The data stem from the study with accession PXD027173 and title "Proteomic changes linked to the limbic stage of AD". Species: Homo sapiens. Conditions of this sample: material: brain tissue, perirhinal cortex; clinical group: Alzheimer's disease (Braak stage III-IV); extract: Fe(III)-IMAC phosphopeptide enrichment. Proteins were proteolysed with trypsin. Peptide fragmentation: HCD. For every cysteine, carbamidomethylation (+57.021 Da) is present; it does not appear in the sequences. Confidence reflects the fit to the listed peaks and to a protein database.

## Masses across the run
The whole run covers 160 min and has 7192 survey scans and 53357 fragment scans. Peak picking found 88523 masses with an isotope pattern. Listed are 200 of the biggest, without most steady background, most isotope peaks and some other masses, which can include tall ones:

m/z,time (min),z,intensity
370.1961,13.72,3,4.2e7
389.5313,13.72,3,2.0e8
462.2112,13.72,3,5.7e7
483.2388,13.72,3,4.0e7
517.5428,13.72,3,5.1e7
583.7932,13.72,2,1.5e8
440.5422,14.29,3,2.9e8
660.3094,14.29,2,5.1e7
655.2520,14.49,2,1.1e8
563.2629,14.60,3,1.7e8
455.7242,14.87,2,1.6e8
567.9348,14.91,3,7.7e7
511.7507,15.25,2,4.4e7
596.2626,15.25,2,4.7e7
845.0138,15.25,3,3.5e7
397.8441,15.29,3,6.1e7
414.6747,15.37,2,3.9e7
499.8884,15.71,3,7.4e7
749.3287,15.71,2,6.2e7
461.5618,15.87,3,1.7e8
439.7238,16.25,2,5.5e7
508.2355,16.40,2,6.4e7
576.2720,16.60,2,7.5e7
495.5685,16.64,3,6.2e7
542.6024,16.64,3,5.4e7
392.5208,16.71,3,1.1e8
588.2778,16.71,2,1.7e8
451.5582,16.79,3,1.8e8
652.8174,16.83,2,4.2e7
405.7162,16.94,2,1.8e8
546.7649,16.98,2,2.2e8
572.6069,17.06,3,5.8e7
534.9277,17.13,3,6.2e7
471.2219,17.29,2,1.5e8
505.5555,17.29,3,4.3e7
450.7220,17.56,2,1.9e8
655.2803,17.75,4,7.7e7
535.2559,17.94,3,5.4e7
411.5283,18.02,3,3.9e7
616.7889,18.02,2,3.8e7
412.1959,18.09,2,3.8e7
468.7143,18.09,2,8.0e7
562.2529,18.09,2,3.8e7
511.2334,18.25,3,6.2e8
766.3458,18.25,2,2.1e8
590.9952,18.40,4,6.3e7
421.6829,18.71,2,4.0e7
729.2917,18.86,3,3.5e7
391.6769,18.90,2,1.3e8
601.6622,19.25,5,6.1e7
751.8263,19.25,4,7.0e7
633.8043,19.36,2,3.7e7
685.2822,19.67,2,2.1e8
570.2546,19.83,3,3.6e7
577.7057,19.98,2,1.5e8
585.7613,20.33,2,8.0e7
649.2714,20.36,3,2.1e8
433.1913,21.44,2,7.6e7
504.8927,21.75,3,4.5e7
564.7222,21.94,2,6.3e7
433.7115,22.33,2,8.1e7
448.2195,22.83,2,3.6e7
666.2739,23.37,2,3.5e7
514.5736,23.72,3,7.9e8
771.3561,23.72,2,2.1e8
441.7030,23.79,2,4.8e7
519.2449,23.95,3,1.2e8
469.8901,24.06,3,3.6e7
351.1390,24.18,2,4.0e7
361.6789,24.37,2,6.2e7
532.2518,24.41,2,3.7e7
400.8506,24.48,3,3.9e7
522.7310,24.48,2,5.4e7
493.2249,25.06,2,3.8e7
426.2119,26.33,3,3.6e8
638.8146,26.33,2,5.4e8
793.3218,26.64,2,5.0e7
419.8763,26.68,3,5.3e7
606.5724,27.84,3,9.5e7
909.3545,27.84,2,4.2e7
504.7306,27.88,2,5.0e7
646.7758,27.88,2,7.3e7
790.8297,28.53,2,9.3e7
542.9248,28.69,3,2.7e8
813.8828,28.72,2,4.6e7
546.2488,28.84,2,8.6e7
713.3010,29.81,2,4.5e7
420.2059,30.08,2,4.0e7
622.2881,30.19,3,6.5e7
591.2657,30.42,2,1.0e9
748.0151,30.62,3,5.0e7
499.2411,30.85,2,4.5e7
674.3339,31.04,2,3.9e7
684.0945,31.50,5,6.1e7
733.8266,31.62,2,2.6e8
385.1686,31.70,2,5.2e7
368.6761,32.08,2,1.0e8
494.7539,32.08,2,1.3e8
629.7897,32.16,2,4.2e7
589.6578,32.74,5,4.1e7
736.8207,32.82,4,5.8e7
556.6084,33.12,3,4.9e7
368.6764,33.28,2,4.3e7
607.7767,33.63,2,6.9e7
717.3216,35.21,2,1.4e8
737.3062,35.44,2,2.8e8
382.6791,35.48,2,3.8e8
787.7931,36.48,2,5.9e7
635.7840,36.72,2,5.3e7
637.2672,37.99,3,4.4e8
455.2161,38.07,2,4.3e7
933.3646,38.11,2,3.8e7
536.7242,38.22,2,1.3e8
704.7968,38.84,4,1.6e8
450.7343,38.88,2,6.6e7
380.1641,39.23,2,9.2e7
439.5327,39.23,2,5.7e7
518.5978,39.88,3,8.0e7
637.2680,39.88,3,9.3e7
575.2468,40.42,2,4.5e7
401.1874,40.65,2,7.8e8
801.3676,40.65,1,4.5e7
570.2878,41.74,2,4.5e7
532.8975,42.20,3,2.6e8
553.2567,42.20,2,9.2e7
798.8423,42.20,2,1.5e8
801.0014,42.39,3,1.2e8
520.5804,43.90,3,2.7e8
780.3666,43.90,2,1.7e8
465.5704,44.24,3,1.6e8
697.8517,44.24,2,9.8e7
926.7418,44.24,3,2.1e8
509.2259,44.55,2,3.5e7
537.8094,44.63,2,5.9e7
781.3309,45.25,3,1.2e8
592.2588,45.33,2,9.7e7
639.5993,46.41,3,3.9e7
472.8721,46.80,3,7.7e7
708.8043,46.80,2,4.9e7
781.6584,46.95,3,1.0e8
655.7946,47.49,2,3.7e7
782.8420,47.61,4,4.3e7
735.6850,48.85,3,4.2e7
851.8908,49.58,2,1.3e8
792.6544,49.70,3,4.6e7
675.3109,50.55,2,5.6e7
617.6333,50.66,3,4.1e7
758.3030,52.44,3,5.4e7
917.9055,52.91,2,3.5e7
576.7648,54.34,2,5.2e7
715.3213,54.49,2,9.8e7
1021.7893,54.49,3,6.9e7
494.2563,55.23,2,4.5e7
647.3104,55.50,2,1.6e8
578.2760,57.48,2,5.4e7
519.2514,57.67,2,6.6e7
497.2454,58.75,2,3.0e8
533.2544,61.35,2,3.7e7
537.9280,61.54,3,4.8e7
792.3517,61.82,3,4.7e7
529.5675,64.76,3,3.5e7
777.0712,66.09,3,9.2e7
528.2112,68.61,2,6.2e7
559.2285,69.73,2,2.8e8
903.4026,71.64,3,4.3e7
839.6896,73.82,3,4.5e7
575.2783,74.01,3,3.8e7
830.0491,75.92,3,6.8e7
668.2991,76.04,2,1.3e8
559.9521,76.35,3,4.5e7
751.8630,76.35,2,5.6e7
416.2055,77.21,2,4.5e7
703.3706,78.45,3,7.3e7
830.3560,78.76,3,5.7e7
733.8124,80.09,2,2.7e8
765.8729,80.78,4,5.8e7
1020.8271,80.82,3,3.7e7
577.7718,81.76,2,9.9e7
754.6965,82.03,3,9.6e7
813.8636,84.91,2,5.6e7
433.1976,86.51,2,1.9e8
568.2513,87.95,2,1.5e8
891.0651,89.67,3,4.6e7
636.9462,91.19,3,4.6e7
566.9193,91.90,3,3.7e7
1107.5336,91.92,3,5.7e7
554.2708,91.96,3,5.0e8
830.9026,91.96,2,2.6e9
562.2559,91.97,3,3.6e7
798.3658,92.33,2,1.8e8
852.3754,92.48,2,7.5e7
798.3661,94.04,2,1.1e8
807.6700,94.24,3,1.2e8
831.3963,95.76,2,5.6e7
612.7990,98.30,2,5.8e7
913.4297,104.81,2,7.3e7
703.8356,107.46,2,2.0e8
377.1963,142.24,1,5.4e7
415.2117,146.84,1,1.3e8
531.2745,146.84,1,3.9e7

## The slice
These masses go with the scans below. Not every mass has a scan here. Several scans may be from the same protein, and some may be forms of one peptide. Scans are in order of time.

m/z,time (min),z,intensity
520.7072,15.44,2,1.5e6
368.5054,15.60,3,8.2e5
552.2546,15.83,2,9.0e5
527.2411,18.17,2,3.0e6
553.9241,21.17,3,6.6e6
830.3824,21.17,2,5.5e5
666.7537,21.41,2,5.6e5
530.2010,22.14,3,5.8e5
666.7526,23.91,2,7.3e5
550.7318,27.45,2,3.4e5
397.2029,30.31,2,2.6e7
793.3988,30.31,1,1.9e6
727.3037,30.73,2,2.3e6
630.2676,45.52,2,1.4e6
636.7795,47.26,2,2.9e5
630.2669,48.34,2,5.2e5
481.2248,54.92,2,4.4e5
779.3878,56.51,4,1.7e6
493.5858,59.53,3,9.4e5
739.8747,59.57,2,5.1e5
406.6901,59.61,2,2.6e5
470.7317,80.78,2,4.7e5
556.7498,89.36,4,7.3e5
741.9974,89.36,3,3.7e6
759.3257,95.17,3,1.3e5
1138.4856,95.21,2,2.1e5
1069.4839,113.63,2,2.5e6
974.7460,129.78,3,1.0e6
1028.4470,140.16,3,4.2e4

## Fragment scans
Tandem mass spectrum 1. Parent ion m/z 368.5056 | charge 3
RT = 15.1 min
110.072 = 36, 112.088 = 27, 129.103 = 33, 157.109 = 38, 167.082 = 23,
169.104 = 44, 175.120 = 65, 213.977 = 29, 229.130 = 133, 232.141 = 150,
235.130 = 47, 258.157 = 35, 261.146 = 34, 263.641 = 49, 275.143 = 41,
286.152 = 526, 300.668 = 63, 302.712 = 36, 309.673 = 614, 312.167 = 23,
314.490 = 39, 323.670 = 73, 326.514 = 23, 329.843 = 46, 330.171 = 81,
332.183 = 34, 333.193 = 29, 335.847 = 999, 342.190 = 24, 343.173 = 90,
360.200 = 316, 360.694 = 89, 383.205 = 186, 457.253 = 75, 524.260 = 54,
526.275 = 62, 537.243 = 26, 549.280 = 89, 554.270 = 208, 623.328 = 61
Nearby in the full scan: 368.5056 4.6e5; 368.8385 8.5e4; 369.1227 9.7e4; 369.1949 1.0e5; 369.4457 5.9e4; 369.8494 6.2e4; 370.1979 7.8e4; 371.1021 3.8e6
What each peak is: 175.120 -> y1 +R; 232.141 -> y2 +G; 360.200 -> y3 +Q; 457.253 -> y4 +P; 229.130 -> y4++; 286.152 -> b2 +RE; 383.205 -> b3 +P; 157.109 -> y1-H2O; 342.190 -> y3-H2O; 343.173 -> y3-NH3; 526.275 -> y5-H3PO4; 263.641 -> y5-H3PO4++; 623.328 -> y6-H3PO4; 312.167 -> y6-H3PO4++; 360.694 -> y7-H3PO4++; 549.280 -> b5-H3PO4; 275.143 -> b5-H3PO4++; 323.670 -> b6-H3PO4++; 258.157 -> a2; 335.847 -> prec-H3PO4+++; 112.088 -> imm R-NH3
Proposed sequence: REPPS[Phospho]PQGR
Estimated probability: 0.99
Source protein: MAP kinase-activating death domain protein (MADD, Q8WXG6)

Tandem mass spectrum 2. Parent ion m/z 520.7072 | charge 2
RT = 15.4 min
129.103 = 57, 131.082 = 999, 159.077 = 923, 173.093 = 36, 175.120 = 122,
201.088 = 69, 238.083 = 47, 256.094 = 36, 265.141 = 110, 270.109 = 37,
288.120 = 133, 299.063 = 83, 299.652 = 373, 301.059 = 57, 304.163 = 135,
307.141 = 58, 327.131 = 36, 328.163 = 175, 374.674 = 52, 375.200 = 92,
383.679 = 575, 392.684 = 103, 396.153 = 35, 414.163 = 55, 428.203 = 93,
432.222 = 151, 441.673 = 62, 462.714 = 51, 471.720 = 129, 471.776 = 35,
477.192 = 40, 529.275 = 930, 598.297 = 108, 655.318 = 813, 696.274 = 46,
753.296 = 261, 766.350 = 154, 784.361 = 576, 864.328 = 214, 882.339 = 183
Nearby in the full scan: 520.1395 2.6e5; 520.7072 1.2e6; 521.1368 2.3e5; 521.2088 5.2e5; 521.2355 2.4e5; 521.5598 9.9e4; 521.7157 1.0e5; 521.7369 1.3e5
What each peak is: 175.120 -> y1 +R; 304.163 -> y2 +E; 375.200 -> y3 +A; 432.222 -> y4 +G; 529.275 -> y5 +P; 265.141 -> y5++; 696.274 -> y6 +S[Phospho]; 753.296 -> y7 +G; 882.339 -> y8 +E; 441.673 -> y8++; 477.192 -> y9++ +A; 159.077 -> b2 +SA; 288.120 -> b3 +E; 598.297 -> y6-H3PO4; 299.652 -> y6-H3PO4++; 655.318 -> y7-H3PO4; 328.163 -> y7-H3PO4++; 784.361 -> y8-H3PO4; 864.328 -> y8-H2O; 392.684 -> y8-H3PO4++; 428.203 -> y9-H3PO4++; 270.109 -> b3-H2O; 327.131 -> b4-H2O; 414.163 -> b5-H3PO4; 131.082 -> a2; 471.720 -> prec-H3PO4++; 173.093 -> internal-AE-CO; 201.088 -> internal-AE
Proposed sequence: SAEGS[Phospho]PGAER
Estimated probability: 0.99
Source protein: A-kinase anchor protein 5 (AKAP5, P24588)

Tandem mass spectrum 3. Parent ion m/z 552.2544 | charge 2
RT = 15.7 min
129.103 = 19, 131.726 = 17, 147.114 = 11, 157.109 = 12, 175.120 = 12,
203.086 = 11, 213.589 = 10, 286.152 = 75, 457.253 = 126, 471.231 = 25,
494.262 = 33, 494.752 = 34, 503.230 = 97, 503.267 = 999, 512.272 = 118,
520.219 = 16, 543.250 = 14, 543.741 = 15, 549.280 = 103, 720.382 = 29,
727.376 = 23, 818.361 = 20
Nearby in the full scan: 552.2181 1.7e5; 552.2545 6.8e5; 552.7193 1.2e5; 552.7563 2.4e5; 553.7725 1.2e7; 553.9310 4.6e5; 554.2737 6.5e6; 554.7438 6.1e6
The same neutral mass as scan 1, in a different charge state. Shared peaks include that scan's b2, y1 and y4.
What each peak is: 175.120 -> y1 +R; 457.253 -> y4 +PQG; 818.361 -> y7 +PPS[Phospho]; 286.152 -> b2 +RE; 157.109 -> y1-H2O; 720.382 -> y7-H3PO4; 549.280 -> b5-H3PO4; 503.267 -> prec-H3PO4++; 543.250 -> prec-H2O++; 543.741 -> prec-NH3++
Proposed sequence: REPPS[Phospho]PQGR
Estimated probability: 0.90
Source protein: MAP kinase-activating death domain protein (MADD, Q8WXG6)

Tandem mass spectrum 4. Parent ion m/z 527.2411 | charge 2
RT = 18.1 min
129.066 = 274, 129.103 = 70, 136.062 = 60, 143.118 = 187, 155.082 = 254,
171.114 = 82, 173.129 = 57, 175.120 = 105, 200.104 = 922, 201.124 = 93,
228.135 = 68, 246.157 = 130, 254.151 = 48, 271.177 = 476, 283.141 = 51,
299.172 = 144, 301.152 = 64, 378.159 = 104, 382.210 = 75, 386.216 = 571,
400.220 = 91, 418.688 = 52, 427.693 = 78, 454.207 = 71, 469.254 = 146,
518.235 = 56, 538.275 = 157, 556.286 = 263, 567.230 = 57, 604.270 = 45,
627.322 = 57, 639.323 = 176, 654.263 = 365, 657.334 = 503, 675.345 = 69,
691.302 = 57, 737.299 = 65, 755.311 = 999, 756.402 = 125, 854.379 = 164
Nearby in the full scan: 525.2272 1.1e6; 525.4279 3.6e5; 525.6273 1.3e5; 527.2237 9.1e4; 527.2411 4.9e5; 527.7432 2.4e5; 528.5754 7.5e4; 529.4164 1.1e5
What each peak is: 175.120 -> y1 +R; 386.216 -> y3 +PN; 567.230 -> y4 +T[Phospho]; 654.263 -> y5 +S; 755.311 -> y6 +T; 378.159 -> y6++; 854.379 -> y7 +V; 427.693 -> y7++; 129.066 -> b2 +AG; 200.104 -> b3 +A; 299.172 -> b4 +V; 400.220 -> b5 +T; 469.254 -> y4-H3PO4; 556.286 -> y5-H3PO4; 657.334 -> y6-H3PO4; 737.299 -> y6-H2O; 756.402 -> y7-H3PO4; 418.688 -> y7-H2O++; 454.207 -> y8-H2O++; 382.210 -> b5-H2O; 271.177 -> a4; 518.235 -> prec-H2O++; 143.118 -> internal-AV-CO; 171.114 -> internal-AV; 173.129 -> internal-VT-CO; 201.124 -> internal-VT; 228.135 -> internal-GAV
Proposed sequence: AGAVTST[Phospho]PNR
Estimated probability: 0.99
Source protein: Protein phosphatase 1H (PPM1H, Q9ULR3)

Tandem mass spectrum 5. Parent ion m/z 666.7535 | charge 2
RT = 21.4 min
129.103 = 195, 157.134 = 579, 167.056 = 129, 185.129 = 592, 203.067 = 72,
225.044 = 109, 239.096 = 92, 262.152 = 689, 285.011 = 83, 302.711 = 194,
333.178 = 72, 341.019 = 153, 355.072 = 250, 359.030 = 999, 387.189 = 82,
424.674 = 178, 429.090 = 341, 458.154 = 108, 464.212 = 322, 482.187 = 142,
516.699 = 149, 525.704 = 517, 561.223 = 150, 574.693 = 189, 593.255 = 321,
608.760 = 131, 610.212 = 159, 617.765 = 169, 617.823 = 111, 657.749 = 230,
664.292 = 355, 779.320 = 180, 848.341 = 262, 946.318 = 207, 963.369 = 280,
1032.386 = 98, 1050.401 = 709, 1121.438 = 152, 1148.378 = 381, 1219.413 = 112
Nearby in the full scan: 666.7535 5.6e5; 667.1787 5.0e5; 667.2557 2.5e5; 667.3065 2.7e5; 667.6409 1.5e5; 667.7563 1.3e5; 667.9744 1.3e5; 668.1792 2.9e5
What each peak is: 262.152 -> y2 +SR; 464.212 -> y4 +SD; 593.255 -> y5 +E; 664.292 -> y6 +A; 779.320 -> y7 +D; 946.318 -> y8 +S[Phospho]; 1148.378 -> y10 +SD; 574.693 -> y10++; 1219.413 -> y11 +A; 610.212 -> y11++; 185.129 -> b2 +LA; 387.189 -> b4 +SD; 848.341 -> y8-H3PO4; 424.674 -> y8-H3PO4++; 963.369 -> y9-H3PO4; 482.187 -> y9-H3PO4++; 1050.401 -> y10-H3PO4; 525.704 -> y10-H3PO4++; 1121.438 -> y11-H3PO4; 561.223 -> y11-H3PO4++; 157.134 -> a2; 617.765 -> prec-H3PO4++; 657.749 -> prec-H2O++; 203.067 -> internal-SD
Proposed sequence: LASDS[Phospho]DAESDSR
Estimated probability: 0.99
Source protein: MAP kinase-activating death domain protein (MADD, Q8WXG6)

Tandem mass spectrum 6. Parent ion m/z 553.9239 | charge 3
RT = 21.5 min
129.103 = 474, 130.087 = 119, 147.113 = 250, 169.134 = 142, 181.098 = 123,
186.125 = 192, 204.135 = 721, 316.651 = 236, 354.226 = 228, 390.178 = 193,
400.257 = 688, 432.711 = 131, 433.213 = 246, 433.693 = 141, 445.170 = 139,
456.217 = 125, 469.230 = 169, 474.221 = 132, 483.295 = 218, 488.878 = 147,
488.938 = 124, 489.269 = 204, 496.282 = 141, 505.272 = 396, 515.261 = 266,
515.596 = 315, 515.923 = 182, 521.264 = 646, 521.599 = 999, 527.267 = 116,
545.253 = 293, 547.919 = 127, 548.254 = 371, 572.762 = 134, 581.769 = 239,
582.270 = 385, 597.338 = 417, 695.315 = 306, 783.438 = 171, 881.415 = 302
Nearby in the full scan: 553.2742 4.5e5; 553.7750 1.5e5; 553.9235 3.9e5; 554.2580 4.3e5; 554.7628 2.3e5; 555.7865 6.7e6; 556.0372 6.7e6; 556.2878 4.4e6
What each peak is: 147.113 -> y1 +K; 204.135 -> y2 +G; 400.257 -> y4 +PV; 695.315 -> y6 +NT[Phospho]; 881.415 -> y8 +SV; 390.178 -> b6++; 433.693 -> b7++ +S; 129.103 -> y1-H2O; 130.087 -> y1-NH3; 186.125 -> y2-H2O; 483.295 -> y5-H3PO4; 597.338 -> y6-H3PO4; 783.438 -> y8-H3PO4; 354.226 -> b3-H3PO4; 316.651 -> b5-H2O++; 474.221 -> b8-H2O++; 581.769 -> b10-H3PO4++; 521.264 -> prec-H3PO4+++; 547.919 -> prec-H2O+++; 548.254 -> prec-NH3+++; 521.599 -> prec-H3PO4+++ isotope
Proposed sequence: KRS[Phospho]PTESVNT[Phospho]PVGK
Estimated probability: 0.98
Source protein: MAP kinase-activating death domain protein (MADD, Q8WXG6)

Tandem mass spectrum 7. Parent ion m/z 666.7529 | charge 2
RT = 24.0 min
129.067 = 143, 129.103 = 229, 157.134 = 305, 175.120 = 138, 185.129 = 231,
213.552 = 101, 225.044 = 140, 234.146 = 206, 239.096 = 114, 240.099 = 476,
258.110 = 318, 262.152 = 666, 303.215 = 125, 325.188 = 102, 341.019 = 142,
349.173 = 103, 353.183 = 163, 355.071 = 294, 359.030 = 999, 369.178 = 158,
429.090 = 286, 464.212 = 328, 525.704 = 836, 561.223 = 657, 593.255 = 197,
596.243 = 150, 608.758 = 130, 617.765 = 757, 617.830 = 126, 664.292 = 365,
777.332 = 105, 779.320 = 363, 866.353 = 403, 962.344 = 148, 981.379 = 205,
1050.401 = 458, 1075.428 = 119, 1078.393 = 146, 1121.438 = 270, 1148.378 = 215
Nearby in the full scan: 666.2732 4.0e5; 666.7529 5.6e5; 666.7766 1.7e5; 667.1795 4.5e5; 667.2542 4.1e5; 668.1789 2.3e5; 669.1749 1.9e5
The same precursor as scan 5, but 3 min later. A modification may sit on another residue here, which would move the fragments between the two sites. Shared peaks include that scan's b2, y2, y4, y5, y6, y7 and y10.
What each peak is: 175.120 -> y1 +R; 262.152 -> y2 +S; 464.212 -> y4 +SD; 593.255 -> y5 +E; 664.292 -> y6 +A; 779.320 -> y7 +D; 866.353 -> y8 +S; 981.379 -> y9 +D; 1148.378 -> y10 +S[Phospho]; 185.129 -> b2 +LA; 1050.401 -> y10-H3PO4; 525.704 -> y10-H3PO4++; 1121.438 -> y11-H3PO4; 561.223 -> y11-H3PO4++; 369.178 -> b4-H3PO4; 157.134 -> a2; 617.765 -> prec-H3PO4++
Proposed sequence: LAS[Phospho]DSDAESDSR
Estimated probability: 0.99
Source protein: MAP kinase-activating death domain protein (MADD, Q8WXG6)

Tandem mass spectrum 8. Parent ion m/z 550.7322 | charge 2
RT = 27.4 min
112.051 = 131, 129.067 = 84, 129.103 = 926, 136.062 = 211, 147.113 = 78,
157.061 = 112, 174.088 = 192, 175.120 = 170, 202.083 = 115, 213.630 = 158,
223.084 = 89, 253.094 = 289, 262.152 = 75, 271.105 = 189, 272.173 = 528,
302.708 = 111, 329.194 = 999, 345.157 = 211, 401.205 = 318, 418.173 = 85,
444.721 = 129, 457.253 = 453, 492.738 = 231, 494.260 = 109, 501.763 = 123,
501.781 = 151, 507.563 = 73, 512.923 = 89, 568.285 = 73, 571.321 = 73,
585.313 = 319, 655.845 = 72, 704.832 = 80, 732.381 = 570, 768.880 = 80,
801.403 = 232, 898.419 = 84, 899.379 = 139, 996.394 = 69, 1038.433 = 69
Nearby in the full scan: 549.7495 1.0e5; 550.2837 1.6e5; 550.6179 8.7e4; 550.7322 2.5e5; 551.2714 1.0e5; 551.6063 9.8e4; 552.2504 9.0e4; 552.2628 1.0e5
What each peak is: 175.120 -> y1 +R; 329.194 -> y3 +PG; 457.253 -> y4 +Q; 585.313 -> y5 +Q; 732.381 -> y6 +F; 899.379 -> y7 +S[Phospho]; 202.083 -> b2 +NS; 568.285 -> y5-NH3; 801.403 -> y7-H3PO4; 401.205 -> y7-H3PO4++; 444.721 -> y8-H3PO4++; 271.105 -> b3-H3PO4; 418.173 -> b4-H3PO4; 174.088 -> a2
Proposed sequence: NSS[Phospho]FQQPGR
Estimated probability: 0.99
Source protein: Isoform 3 of Microtubule-associated protein RP/EB family member 2 (MAPRE2, Q15555-3)

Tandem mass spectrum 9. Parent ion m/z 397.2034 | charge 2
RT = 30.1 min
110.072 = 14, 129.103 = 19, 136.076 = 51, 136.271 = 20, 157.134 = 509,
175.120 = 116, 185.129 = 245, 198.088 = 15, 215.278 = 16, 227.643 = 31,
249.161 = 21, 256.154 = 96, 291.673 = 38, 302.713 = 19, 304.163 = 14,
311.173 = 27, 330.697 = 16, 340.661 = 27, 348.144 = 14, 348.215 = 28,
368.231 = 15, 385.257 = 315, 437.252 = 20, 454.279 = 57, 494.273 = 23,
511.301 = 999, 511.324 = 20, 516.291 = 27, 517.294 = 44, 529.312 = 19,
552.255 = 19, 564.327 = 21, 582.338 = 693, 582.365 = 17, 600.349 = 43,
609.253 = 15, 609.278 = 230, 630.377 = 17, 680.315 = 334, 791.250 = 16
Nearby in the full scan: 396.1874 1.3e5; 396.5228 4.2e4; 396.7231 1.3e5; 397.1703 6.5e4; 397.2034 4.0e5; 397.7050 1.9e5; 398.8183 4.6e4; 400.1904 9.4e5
What each peak is: 175.120 -> y1 +R; 385.257 -> y3 +PI; 552.255 -> y4 +S[Phospho]; 609.278 -> y5 +G; 680.315 -> y6 +A; 340.661 -> y6++; 185.129 -> b2 +LA; 368.231 -> y3-NH3; 454.279 -> y4-H3PO4; 227.643 -> y4-H3PO4++; 511.301 -> y5-H3PO4; 256.154 -> y5-H3PO4++; 582.338 -> y6-H3PO4; 291.673 -> y6-H3PO4++; 311.173 -> b4-H3PO4; 157.134 -> a2; 348.215 -> prec-H3PO4++
Proposed sequence: LAGS[Phospho]PIR
Estimated probability: 0.99
Source protein: MAP kinase-activating death domain protein (MADD, Q8WXG6)

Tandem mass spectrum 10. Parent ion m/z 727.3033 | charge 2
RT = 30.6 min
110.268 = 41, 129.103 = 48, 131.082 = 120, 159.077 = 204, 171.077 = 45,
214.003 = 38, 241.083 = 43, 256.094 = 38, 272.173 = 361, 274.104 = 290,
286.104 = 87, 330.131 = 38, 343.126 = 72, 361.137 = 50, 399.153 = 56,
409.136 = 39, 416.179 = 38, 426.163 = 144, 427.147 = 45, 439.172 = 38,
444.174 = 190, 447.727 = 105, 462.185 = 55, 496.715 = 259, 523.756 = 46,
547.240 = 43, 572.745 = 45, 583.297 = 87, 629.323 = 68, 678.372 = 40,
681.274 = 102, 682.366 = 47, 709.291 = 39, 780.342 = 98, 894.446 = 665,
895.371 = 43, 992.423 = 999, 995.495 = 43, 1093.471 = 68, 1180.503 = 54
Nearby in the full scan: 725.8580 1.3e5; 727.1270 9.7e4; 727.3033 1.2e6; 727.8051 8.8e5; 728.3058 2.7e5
What each peak is: 272.173 -> y2 +PR; 439.172 -> y3 +S[Phospho]; 681.274 -> y5 +NQ; 780.342 -> y6 +V; 895.371 -> y7 +D; 992.423 -> y8 +P; 496.715 -> y8++; 1093.471 -> y9 +T; 547.240 -> y9++; 1180.503 -> y10 +S; 159.077 -> b2 +SA; 274.104 -> b3 +D; 361.137 -> b4 +S; 462.185 -> b5 +T; 583.297 -> y5-H3PO4; 682.366 -> y6-H3PO4; 894.446 -> y8-H3PO4; 447.727 -> y8-H3PO4++; 995.495 -> y9-H3PO4; 256.094 -> b3-H2O; 343.126 -> b4-H2O; 444.174 -> b5-H2O; 131.082 -> a2
Proposed sequence: SADSTPDVNQS[Phospho]PR
Estimated probability: 0.99
Source protein: MAP kinase-activating death domain protein (MADD, Q8WXG6)

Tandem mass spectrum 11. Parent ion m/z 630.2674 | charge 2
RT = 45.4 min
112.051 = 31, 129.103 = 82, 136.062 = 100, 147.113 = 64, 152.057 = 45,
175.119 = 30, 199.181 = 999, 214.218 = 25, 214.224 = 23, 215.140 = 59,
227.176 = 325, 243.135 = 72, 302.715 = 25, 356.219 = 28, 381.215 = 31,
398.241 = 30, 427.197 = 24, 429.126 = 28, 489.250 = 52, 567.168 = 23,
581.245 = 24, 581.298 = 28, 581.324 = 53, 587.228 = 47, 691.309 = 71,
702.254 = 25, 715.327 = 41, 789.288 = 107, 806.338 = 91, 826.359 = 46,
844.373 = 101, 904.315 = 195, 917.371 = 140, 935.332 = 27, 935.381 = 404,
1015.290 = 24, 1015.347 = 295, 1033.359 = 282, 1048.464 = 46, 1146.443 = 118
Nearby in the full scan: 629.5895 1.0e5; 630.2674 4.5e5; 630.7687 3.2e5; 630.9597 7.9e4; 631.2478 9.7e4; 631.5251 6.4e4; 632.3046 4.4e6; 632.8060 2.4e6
What each peak is: 147.113 -> y1 +K; 427.197 -> y3 +S[Phospho]I; 587.228 -> y4 +C; 702.254 -> y5 +D; 789.288 -> y6 +S; 904.315 -> y7 +D; 1033.359 -> y8 +E; 1146.443 -> y9 +I; 227.176 -> b2 +II; 356.219 -> b3 +E; 129.103 -> y1-H2O; 489.250 -> y4-H3PO4; 691.309 -> y6-H3PO4; 806.338 -> y7-H3PO4; 935.381 -> y8-H3PO4; 1015.347 -> y8-H2O; 1048.464 -> y9-H3PO4; 199.181 -> a2; 215.140 -> internal-IE-CO; 243.135 -> internal-IE
Proposed sequence: IIEDSDCS[Phospho]IK
Estimated probability: 0.99
Source protein: A-kinase anchor protein 5 (AKAP5, P24588)

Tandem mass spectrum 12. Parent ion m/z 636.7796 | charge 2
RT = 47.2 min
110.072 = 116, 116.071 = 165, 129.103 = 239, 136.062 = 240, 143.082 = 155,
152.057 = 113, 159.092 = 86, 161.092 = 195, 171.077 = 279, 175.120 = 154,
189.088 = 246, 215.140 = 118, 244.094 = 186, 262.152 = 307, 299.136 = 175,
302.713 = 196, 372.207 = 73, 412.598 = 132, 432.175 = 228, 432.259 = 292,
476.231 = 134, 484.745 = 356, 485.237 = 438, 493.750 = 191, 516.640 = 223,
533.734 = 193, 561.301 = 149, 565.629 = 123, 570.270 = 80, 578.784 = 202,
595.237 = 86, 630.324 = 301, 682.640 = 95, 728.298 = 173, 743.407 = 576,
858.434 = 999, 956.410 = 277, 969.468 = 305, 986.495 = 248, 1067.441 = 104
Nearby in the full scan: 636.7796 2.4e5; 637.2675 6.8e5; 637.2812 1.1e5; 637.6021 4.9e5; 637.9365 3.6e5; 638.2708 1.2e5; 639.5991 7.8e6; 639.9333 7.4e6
What each peak is: 175.120 -> y1 +R; 262.152 -> y2 +S; 432.259 -> y4 +GI; 561.301 -> y5 +E; 728.298 -> y6 +S[Phospho]; 956.410 -> y8 +DL; 189.088 -> b2 +ST; 432.175 -> b4 +QD; 630.324 -> y6-H3PO4; 743.407 -> y7-H3PO4; 372.207 -> y7-H3PO4++; 858.434 -> y8-H3PO4; 986.495 -> y9-H3PO4; 1067.441 -> y9-NH3; 493.750 -> y9-H3PO4++; 533.734 -> y9-H2O++; 171.077 -> b2-H2O; 299.136 -> b3-H2O; 161.092 -> a2; 244.094 -> internal-QD
Proposed sequence: STQDLS[Phospho]EGISR
Estimated probability: 0.99
Source protein: A-kinase anchor protein 5 (AKAP5, P24588)

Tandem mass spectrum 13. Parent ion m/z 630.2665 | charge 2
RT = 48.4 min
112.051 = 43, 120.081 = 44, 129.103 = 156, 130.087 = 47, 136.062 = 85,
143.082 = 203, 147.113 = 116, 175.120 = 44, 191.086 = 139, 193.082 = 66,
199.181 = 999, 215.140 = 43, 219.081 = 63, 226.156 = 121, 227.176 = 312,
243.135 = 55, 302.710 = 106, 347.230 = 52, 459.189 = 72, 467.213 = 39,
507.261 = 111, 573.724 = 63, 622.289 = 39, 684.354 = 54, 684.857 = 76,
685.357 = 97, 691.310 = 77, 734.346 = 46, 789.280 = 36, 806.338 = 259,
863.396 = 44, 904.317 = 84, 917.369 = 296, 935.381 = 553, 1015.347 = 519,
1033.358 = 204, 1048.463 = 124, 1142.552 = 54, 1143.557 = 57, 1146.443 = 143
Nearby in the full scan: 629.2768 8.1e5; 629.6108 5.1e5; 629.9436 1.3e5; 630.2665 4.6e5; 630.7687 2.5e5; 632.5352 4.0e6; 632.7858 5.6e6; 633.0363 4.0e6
Same precursor as scan 11, but 3 min later. A modification may sit on another residue here, which would move the fragments between the two sites. The peaks in common include that scan's b2, y1, y7, y8 and y9.
What each peak is: 147.113 -> y1 +K; 347.230 -> y3 +SI; 507.261 -> y4 +C; 622.289 -> y5 +D; 904.317 -> y7 +DS[Phospho]; 1033.358 -> y8 +E; 1146.443 -> y9 +I; 573.724 -> y9++; 227.176 -> b2 +II; 129.103 -> y1-H2O; 130.087 -> y1-NH3; 691.310 -> y6-H3PO4; 806.338 -> y7-H3PO4; 935.381 -> y8-H3PO4; 1015.347 -> y8-H2O; 1048.463 -> y9-H3PO4; 199.181 -> a2; 215.140 -> internal-IE-CO; 243.135 -> internal-IE
Proposed sequence: IIEDS[Phospho]DCSIK
Estimated probability: 0.99
Source protein: A-kinase anchor protein 5 (AKAP5, P24588)

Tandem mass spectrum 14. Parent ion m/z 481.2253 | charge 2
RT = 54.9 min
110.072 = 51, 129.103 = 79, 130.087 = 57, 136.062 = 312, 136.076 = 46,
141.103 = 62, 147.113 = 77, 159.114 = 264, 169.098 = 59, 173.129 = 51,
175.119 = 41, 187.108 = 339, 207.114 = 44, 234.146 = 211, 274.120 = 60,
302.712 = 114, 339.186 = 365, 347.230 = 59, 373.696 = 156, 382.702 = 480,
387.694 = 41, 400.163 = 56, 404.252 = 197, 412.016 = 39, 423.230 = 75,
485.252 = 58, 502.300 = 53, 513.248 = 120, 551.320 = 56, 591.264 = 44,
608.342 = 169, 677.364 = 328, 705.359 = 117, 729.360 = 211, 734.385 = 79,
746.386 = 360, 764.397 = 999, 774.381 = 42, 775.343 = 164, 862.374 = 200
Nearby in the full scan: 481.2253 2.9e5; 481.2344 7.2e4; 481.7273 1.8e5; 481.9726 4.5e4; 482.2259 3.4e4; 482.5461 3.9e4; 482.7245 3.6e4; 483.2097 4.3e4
What each peak is: 147.113 -> y1 +K; 234.146 -> y2 +S; 347.230 -> y3 +L; 404.252 -> y4 +G; 551.320 -> y5 +F; 608.342 -> y6 +G; 775.343 -> y7 +S[Phospho]; 862.374 -> y8 +S; 187.108 -> b2 +VS; 129.103 -> y1-H2O; 130.087 -> y1-NH3; 677.364 -> y7-H3PO4; 339.186 -> y7-H3PO4++; 764.397 -> y8-H3PO4; 382.702 -> y8-H3PO4++; 169.098 -> b2-H2O; 159.114 -> a2
Proposed sequence: VSS[Phospho]GFGLSK
Estimated probability: 0.99
Source protein: WD repeat and FYVE domain-containing protein 3 (WDFY3, Q8IZQ1)

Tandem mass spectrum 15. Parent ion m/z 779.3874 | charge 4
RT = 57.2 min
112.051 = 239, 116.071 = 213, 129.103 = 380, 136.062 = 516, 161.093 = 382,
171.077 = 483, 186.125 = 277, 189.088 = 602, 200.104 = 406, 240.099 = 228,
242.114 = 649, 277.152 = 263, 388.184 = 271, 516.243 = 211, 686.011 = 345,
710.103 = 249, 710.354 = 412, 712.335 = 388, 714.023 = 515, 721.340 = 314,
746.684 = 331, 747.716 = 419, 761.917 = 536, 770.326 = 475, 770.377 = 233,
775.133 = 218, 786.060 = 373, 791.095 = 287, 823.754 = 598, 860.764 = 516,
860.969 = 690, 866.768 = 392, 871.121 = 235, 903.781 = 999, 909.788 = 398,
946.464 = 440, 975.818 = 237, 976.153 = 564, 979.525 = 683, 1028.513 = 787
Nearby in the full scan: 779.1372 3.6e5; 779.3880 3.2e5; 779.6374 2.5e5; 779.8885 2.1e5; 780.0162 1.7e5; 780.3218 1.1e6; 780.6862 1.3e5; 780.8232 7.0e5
What each peak is: none
Proposed sequence: no reliable match

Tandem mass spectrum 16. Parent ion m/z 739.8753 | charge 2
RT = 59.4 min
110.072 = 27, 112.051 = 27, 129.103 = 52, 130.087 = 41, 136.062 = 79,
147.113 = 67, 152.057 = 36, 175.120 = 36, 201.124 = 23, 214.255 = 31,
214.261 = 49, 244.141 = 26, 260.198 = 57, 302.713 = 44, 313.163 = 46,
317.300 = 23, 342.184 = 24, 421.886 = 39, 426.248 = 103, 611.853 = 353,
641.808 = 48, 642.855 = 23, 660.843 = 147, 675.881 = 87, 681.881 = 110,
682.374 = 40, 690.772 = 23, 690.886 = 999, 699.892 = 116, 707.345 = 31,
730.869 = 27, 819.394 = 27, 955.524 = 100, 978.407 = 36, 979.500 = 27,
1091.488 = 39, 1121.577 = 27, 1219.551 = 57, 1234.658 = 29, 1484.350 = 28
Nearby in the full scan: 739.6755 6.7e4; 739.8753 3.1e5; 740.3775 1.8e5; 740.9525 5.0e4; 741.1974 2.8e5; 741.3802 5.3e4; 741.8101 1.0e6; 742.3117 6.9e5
What each peak is: 147.113 -> y1 +K; 260.198 -> y2 +L; 955.524 -> y9; 244.141 -> b2 +RS; 978.407 -> b9; 1091.488 -> b10 +L; 1219.551 -> b11 +Q; 129.103 -> y1-H2O; 130.087 -> y1-NH3; 313.163 -> b3-H3PO4; 426.248 -> b4-H3PO4; 1121.577 -> b11-H3PO4; 1234.658 -> b12-H3PO4; 690.886 -> prec-H3PO4++; 730.869 -> prec-H2O++
Proposed sequence: RSS[Phospho]LPNGEGLQLK
Estimated probability: 0.95
Source protein: Protein phosphatase 1H (PPM1H, Q9ULR3)

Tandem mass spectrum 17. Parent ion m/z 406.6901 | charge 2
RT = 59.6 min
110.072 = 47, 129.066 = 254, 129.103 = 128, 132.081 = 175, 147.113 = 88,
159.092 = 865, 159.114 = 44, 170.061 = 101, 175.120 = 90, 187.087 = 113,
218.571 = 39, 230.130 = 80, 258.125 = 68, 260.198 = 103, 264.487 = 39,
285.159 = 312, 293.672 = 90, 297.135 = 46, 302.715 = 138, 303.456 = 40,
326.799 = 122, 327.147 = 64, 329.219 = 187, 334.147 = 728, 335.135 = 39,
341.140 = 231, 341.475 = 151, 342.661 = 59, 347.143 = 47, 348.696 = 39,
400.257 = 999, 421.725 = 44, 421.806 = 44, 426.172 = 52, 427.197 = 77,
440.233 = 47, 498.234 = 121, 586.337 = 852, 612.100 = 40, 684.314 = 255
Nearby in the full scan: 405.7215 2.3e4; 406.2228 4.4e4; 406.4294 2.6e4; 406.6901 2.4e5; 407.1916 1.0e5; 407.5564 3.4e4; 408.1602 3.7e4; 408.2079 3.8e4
What each peak is: 147.113 -> y1 +K; 260.198 -> y2 +L; 427.197 -> y3 +S[Phospho]; 498.234 -> y4 +A; 684.314 -> y5 +W; 342.661 -> y5++; 129.066 -> b2 +GA; 129.103 -> y1-H2O; 329.219 -> y3-H3PO4; 400.257 -> y4-H3PO4; 586.337 -> y5-H3PO4; 293.672 -> y5-H3PO4++; 334.147 -> y5-NH3++; 297.135 -> b3-H2O; 230.130 -> internal-AW-CO; 258.125 -> internal-AW; 159.092 -> imm W
Proposed sequence: GAWAS[Phospho]LK
Estimated probability: 0.99
Source protein: A-kinase anchor protein 5 (AKAP5, P24588)

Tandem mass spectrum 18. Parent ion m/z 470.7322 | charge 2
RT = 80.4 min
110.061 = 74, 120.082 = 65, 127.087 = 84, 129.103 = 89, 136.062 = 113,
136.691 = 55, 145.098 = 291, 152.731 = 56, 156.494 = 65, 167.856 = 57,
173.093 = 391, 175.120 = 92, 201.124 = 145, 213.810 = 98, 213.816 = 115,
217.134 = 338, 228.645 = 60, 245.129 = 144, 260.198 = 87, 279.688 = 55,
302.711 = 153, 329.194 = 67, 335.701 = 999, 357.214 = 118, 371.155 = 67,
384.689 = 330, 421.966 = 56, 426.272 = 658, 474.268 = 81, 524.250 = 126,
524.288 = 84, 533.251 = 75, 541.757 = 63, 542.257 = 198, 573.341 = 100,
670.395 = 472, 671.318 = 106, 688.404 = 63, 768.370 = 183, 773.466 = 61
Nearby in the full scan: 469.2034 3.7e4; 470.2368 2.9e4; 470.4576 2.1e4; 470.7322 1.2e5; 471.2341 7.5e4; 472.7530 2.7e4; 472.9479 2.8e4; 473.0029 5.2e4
What each peak is: 260.198 -> y2 +LK; 524.250 -> y4 +PS[Phospho]; 671.318 -> y5 +F; 768.370 -> y6 +P; 384.689 -> y6++; 173.093 -> b2 +AT; 129.103 -> y1-H2O; 426.272 -> y4-H3PO4; 573.341 -> y5-H3PO4; 670.395 -> y6-H3PO4; 335.701 -> y6-H3PO4++; 145.098 -> a2; 217.134 -> internal-PF-CO; 245.129 -> internal-PF; 120.082 -> imm F
Proposed sequence: ATPFPS[Phospho]LK
Estimated probability: 0.99
Source protein: MAP kinase-activating death domain protein (MADD, Q8WXG6)

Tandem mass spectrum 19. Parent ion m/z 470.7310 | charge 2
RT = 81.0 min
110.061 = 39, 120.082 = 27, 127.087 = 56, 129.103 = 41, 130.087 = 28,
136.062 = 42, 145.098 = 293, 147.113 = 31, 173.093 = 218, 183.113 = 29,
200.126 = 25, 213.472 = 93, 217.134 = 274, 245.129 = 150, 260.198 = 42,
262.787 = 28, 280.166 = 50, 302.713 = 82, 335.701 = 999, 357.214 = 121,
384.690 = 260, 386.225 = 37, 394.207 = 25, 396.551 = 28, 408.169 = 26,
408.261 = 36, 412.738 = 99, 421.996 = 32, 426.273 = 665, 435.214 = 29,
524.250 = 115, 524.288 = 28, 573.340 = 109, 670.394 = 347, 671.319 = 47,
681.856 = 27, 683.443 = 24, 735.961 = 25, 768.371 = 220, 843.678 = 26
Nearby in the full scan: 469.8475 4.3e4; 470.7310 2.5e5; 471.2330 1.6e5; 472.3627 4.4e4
The same precursor as scan 18. The peaks in common include that scan's b2, y2, y4, y5, y6 and y6++.
What each peak is: 147.113 -> y1 +K; 260.198 -> y2 +L; 524.250 -> y4 +PS[Phospho]; 671.319 -> y5 +F; 768.371 -> y6 +P; 384.690 -> y6++; 435.214 -> y7++ +T; 173.093 -> b2 +AT; 129.103 -> y1-H2O; 130.087 -> y1-NH3; 426.273 -> y4-H3PO4; 573.340 -> y5-H3PO4; 670.394 -> y6-H3PO4; 335.701 -> y6-H3PO4++; 386.225 -> y7-H3PO4++; 145.098 -> a2; 217.134 -> internal-PF-CO; 245.129 -> internal-PF; 120.082 -> imm F
Proposed sequence: ATPFPS[Phospho]LK
Estimated probability: 0.99
Source protein: MAP kinase-activating death domain protein (MADD, Q8WXG6)

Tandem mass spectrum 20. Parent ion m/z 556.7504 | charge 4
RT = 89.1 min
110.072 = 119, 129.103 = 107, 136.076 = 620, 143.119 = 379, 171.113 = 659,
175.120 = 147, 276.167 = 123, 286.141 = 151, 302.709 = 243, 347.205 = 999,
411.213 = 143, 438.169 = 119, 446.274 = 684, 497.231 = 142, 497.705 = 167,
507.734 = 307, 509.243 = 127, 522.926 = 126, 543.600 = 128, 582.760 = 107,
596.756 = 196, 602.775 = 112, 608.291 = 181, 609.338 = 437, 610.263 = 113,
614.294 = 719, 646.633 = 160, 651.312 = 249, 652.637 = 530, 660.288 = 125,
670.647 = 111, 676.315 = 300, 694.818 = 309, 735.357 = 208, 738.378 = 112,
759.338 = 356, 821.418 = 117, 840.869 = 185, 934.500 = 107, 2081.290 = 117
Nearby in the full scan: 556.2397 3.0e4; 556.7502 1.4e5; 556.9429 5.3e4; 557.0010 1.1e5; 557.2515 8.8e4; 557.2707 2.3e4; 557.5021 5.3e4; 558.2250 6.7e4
What each peak is: 175.120 -> y1 +R; 276.167 -> y2 +T; 347.205 -> y3 +A; 446.274 -> y4 +V; 609.338 -> y5 +Y; 738.378 -> y6 +E; 171.113 -> b2 +VA; 286.141 -> b3 +D; 596.756 -> b11++; 821.418 -> y7-H3PO4; 411.213 -> y7-H3PO4++; 934.500 -> y8-H3PO4; 507.734 -> y8-H2O++; 694.818 -> b13-H3PO4++; 759.338 -> b14-H3PO4++; 840.869 -> b15-H3PO4++; 143.119 -> a2; 110.072 -> imm H; 136.076 -> imm Y
Proposed sequence: VADPDHDHTGFLT[Phospho]EYVATR
Estimated probability: 0.99
Source protein: Mitogen-activated protein kinase 1 (MAPK1, P28482)

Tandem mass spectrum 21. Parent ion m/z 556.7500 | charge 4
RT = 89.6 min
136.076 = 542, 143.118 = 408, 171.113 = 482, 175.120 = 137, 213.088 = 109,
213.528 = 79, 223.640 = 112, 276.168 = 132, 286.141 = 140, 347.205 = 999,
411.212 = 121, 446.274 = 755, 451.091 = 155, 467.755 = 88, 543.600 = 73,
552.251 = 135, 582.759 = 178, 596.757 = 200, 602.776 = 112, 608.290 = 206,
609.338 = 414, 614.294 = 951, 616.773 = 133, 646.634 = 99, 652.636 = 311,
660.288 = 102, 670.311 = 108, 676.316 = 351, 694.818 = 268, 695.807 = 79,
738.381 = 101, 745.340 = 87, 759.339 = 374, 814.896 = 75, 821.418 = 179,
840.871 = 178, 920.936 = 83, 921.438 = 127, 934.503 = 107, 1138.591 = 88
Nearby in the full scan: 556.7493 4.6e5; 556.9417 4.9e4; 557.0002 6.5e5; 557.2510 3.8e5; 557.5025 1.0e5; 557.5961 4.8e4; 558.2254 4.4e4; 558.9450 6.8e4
The same precursor as scan 20. Recurring here: that scan's b3, b11++, y1, y2, y3, y4, y5 and y6.
What each peak is: 175.120 -> y1 +R; 276.168 -> y2 +T; 347.205 -> y3 +A; 446.274 -> y4 +V; 223.640 -> y4++; 609.338 -> y5 +Y; 738.381 -> y6 +E; 171.113 -> b2 +VA; 286.141 -> b3 +D; 596.757 -> b11++; 821.418 -> y7-H3PO4; 411.212 -> y7-H3PO4++; 934.503 -> y8-H3PO4; 467.755 -> y8-H3PO4++; 1138.591 -> y10-H3PO4; 814.896 -> y14-H3PO4++; 920.936 -> y16-H3PO4++; 694.818 -> b13-H3PO4++; 759.339 -> b14-H3PO4++; 840.871 -> b15-H3PO4++; 143.118 -> a2; 552.251 -> prec-H2O++++; 213.088 -> internal-DP; 136.076 -> imm Y; 921.438 -> y16-H3PO4++ isotope
Proposed sequence: VADPDHDHTGFLT[Phospho]EYVATR
Estimated probability: 0.99
Source protein: Mitogen-activated protein kinase 1 (MAPK1, P28482)

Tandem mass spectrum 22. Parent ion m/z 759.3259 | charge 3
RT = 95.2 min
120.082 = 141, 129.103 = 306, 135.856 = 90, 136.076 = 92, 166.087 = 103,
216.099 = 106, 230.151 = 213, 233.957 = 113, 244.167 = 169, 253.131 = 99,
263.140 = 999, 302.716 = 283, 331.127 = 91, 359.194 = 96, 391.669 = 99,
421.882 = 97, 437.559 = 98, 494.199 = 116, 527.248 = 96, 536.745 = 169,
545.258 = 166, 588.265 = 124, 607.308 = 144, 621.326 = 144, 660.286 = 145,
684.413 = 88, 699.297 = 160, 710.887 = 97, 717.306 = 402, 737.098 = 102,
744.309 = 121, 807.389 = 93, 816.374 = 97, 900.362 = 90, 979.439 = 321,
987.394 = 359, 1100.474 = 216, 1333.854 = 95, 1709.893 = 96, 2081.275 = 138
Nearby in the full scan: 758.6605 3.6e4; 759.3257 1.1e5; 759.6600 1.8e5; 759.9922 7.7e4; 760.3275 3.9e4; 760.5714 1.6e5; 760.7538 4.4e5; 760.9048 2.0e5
What each peak is: 166.087 -> y1 +F; 263.140 -> y2 +P; 621.326 -> y5 +TKE; 807.389 -> y7 +GE; 979.439 -> y9 +GD; 545.258 -> b5; 660.286 -> b6 +D; 527.248 -> b5-H2O; 900.362 -> b8-H2O; 987.394 -> b9-H3PO4; 1100.474 -> b10-H3PO4; 216.099 -> internal-SQ; 230.151 -> internal-TK; 359.194 -> internal-ETK; 120.082 -> imm F
Proposed sequence: ISQSEDEES[Phospho]IVGDGETKEPF
Estimated probability: 0.90
Source protein: Stannin (SNN, O75324)

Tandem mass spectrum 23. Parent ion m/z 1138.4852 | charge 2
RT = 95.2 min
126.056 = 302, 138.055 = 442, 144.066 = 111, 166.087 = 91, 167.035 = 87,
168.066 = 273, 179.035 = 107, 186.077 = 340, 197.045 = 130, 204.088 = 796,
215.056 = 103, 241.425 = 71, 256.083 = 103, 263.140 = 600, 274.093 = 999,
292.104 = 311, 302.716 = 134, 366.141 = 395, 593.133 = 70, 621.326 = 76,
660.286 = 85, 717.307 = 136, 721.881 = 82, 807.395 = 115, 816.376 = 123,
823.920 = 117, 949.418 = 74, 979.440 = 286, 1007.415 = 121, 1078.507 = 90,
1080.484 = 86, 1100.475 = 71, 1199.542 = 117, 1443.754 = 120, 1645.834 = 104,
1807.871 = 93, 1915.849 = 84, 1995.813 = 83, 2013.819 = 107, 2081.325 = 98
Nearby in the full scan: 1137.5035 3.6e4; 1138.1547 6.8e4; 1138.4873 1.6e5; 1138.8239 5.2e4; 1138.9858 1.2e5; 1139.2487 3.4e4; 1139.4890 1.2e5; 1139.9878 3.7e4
Same neutral mass as scan 22, in a different charge state and at about the same time. The peaks in common include scan 22's b6, y1, y2, y5, y7 and y9.
What each peak is: 166.087 -> y1 +F; 263.140 -> y2 +P; 621.326 -> y5 +TKE; 807.395 -> y7 +GE; 979.440 -> y9 +GD; 1078.507 -> y10 +V; 660.286 -> b6; 2013.819 -> b18; 1007.415 -> b18++; 1100.475 -> b10-H3PO4; 1199.542 -> b11-H3PO4; 1915.849 -> b18-H3PO4; 1995.813 -> b18-H2O
Proposed sequence: ISQSEDEES[Phospho]IVGDGETKEPF
Estimated probability: 0.85
Runners-up: something else (0.15)
Source protein: Stannin (SNN, O75324)

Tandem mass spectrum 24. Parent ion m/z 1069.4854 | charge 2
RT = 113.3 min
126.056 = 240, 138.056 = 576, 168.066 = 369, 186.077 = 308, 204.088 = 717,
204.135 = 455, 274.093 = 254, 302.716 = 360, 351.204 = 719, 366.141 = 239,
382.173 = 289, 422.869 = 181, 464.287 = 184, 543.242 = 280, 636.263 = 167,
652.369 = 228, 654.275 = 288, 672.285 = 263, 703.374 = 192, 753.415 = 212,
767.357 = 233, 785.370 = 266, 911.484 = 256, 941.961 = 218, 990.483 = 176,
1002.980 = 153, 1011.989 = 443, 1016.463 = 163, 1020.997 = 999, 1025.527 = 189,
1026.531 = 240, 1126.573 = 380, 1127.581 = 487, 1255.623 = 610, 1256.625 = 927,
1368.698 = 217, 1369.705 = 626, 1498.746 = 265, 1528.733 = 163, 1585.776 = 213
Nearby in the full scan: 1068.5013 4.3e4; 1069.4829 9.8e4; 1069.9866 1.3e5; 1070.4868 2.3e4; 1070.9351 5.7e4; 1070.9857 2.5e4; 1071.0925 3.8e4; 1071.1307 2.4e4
What each peak is: 204.135 -> y2 +GK; 351.204 -> y3 +F; 464.287 -> y4 +I; 652.369 -> y6 +ST; 753.415 -> y7 +T; 911.484 -> y9 +SA; 1025.527 -> y10 +N; 1126.573 -> y11 +T; 1255.623 -> y12 +E; 1368.698 -> y13 +I; 543.242 -> b6-H3PO4; 672.285 -> b7-H3PO4; 785.370 -> b8-H3PO4; 1026.531 -> y10 isotope; 1127.581 -> y11 isotope; 1256.625 -> y12 isotope
Proposed sequence: GTLS[Phospho]DSEIETNSATSTIFGK
Estimated probability: 0.60
Runners-up: GTLSDS[Phospho]EIETNSATSTIFGK (0.25); GT[Phospho]LSDSEIETNSATSTIFGK (0.10)
Same sequence; the site is what is uncertain.
Source protein: MAP kinase-activating death domain protein (MADD, Q8WXG6)

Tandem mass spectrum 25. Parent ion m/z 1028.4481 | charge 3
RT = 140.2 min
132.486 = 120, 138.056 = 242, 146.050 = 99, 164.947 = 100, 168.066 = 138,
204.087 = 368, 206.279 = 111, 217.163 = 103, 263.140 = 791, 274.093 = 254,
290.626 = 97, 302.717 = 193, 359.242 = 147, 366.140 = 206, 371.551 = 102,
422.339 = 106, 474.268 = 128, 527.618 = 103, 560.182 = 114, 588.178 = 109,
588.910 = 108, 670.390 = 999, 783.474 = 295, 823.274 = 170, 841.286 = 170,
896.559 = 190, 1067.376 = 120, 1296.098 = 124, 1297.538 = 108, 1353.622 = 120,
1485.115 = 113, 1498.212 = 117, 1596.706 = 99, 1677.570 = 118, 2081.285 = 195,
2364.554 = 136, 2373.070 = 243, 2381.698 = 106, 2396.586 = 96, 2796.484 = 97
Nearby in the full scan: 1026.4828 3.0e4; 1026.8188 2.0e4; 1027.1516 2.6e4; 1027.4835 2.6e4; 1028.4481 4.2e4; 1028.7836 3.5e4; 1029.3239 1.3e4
What each peak is: none
Proposed sequence: no confident match

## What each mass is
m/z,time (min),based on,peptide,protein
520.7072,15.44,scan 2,SAEGS[Phospho]PGAER,AKAP5
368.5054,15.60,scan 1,REPPS[Phospho]PQGR,MADD
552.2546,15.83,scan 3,REPPS[Phospho]PQGR,MADD
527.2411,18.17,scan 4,AGAVTST[Phospho]PNR,PPM1H
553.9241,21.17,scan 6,KRS[Phospho]PTESVNT[Phospho]PVGK,MADD
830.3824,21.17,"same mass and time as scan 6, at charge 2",KRS[Phospho]PTESVNT[Phospho]PVGK,MADD
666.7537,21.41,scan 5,LASDS[Phospho]DAESDSR,MADD
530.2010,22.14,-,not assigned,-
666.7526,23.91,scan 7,LAS[Phospho]DSDAESDSR,MADD
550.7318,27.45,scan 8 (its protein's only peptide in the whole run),NSS[Phospho]FQQPGR,MAPRE2 (rests on one peptide)
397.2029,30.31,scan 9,LAGS[Phospho]PIR,MADD
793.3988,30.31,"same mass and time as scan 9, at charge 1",LAGS[Phospho]PIR,MADD
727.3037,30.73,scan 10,SADSTPDVNQS[Phospho]PR,MADD
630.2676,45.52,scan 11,IIEDSDCS[Phospho]IK,AKAP5
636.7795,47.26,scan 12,STQDLS[Phospho]EGISR,AKAP5
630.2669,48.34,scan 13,IIEDS[Phospho]DCSIK,AKAP5
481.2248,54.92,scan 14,VSS[Phospho]GFGLSK,WDFY3
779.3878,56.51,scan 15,not assigned,-
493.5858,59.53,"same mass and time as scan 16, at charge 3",RSS[Phospho]LPNGEGLQLK,PPM1H
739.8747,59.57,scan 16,RSS[Phospho]LPNGEGLQLK,PPM1H
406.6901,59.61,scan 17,GAWAS[Phospho]LK,AKAP5
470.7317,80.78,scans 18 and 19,ATPFPS[Phospho]LK,MADD
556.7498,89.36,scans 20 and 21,VADPDHDHTGFLT[Phospho]EYVATR,MAPK1
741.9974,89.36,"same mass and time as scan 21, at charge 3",VADPDHDHTGFLT[Phospho]EYVATR,MAPK1
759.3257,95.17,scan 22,ISQSEDEES[Phospho]IVGDGETKEPF,SNN
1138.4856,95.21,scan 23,ISQSEDEES[Phospho]IVGDGETKEPF,SNN
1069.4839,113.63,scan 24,GTLS[Phospho]DSEIETNSATSTIFGK (site uncertain),MADD
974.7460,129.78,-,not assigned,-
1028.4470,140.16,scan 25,not assigned,-

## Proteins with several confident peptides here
- Scans 1, 3, 5, 6, 7, 9, 10, 18, 19 and 24: 7 peptides of MAP kinase-activating death domain protein (MADD, Q8WXG6). These scans cover residues 146-158, 816-827, 877-884, 926-934, 1057-1070, 1236-1255 and 1267-1273 of its 1647 residues.
- Scans 2, 11, 12, 13 and 17: 4 peptides of A-kinase anchor protein 5 (AKAP5, P24588). These scans cover residues 18-27, 77-83, 144-153 and 178-188 of its 427 residues.
- Scans 4 and 16: 2 peptides of Protein phosphatase 1H (PPM1H, Q9ULR3). These scans cover residues 107-116 and 122-134 of its 514 residues.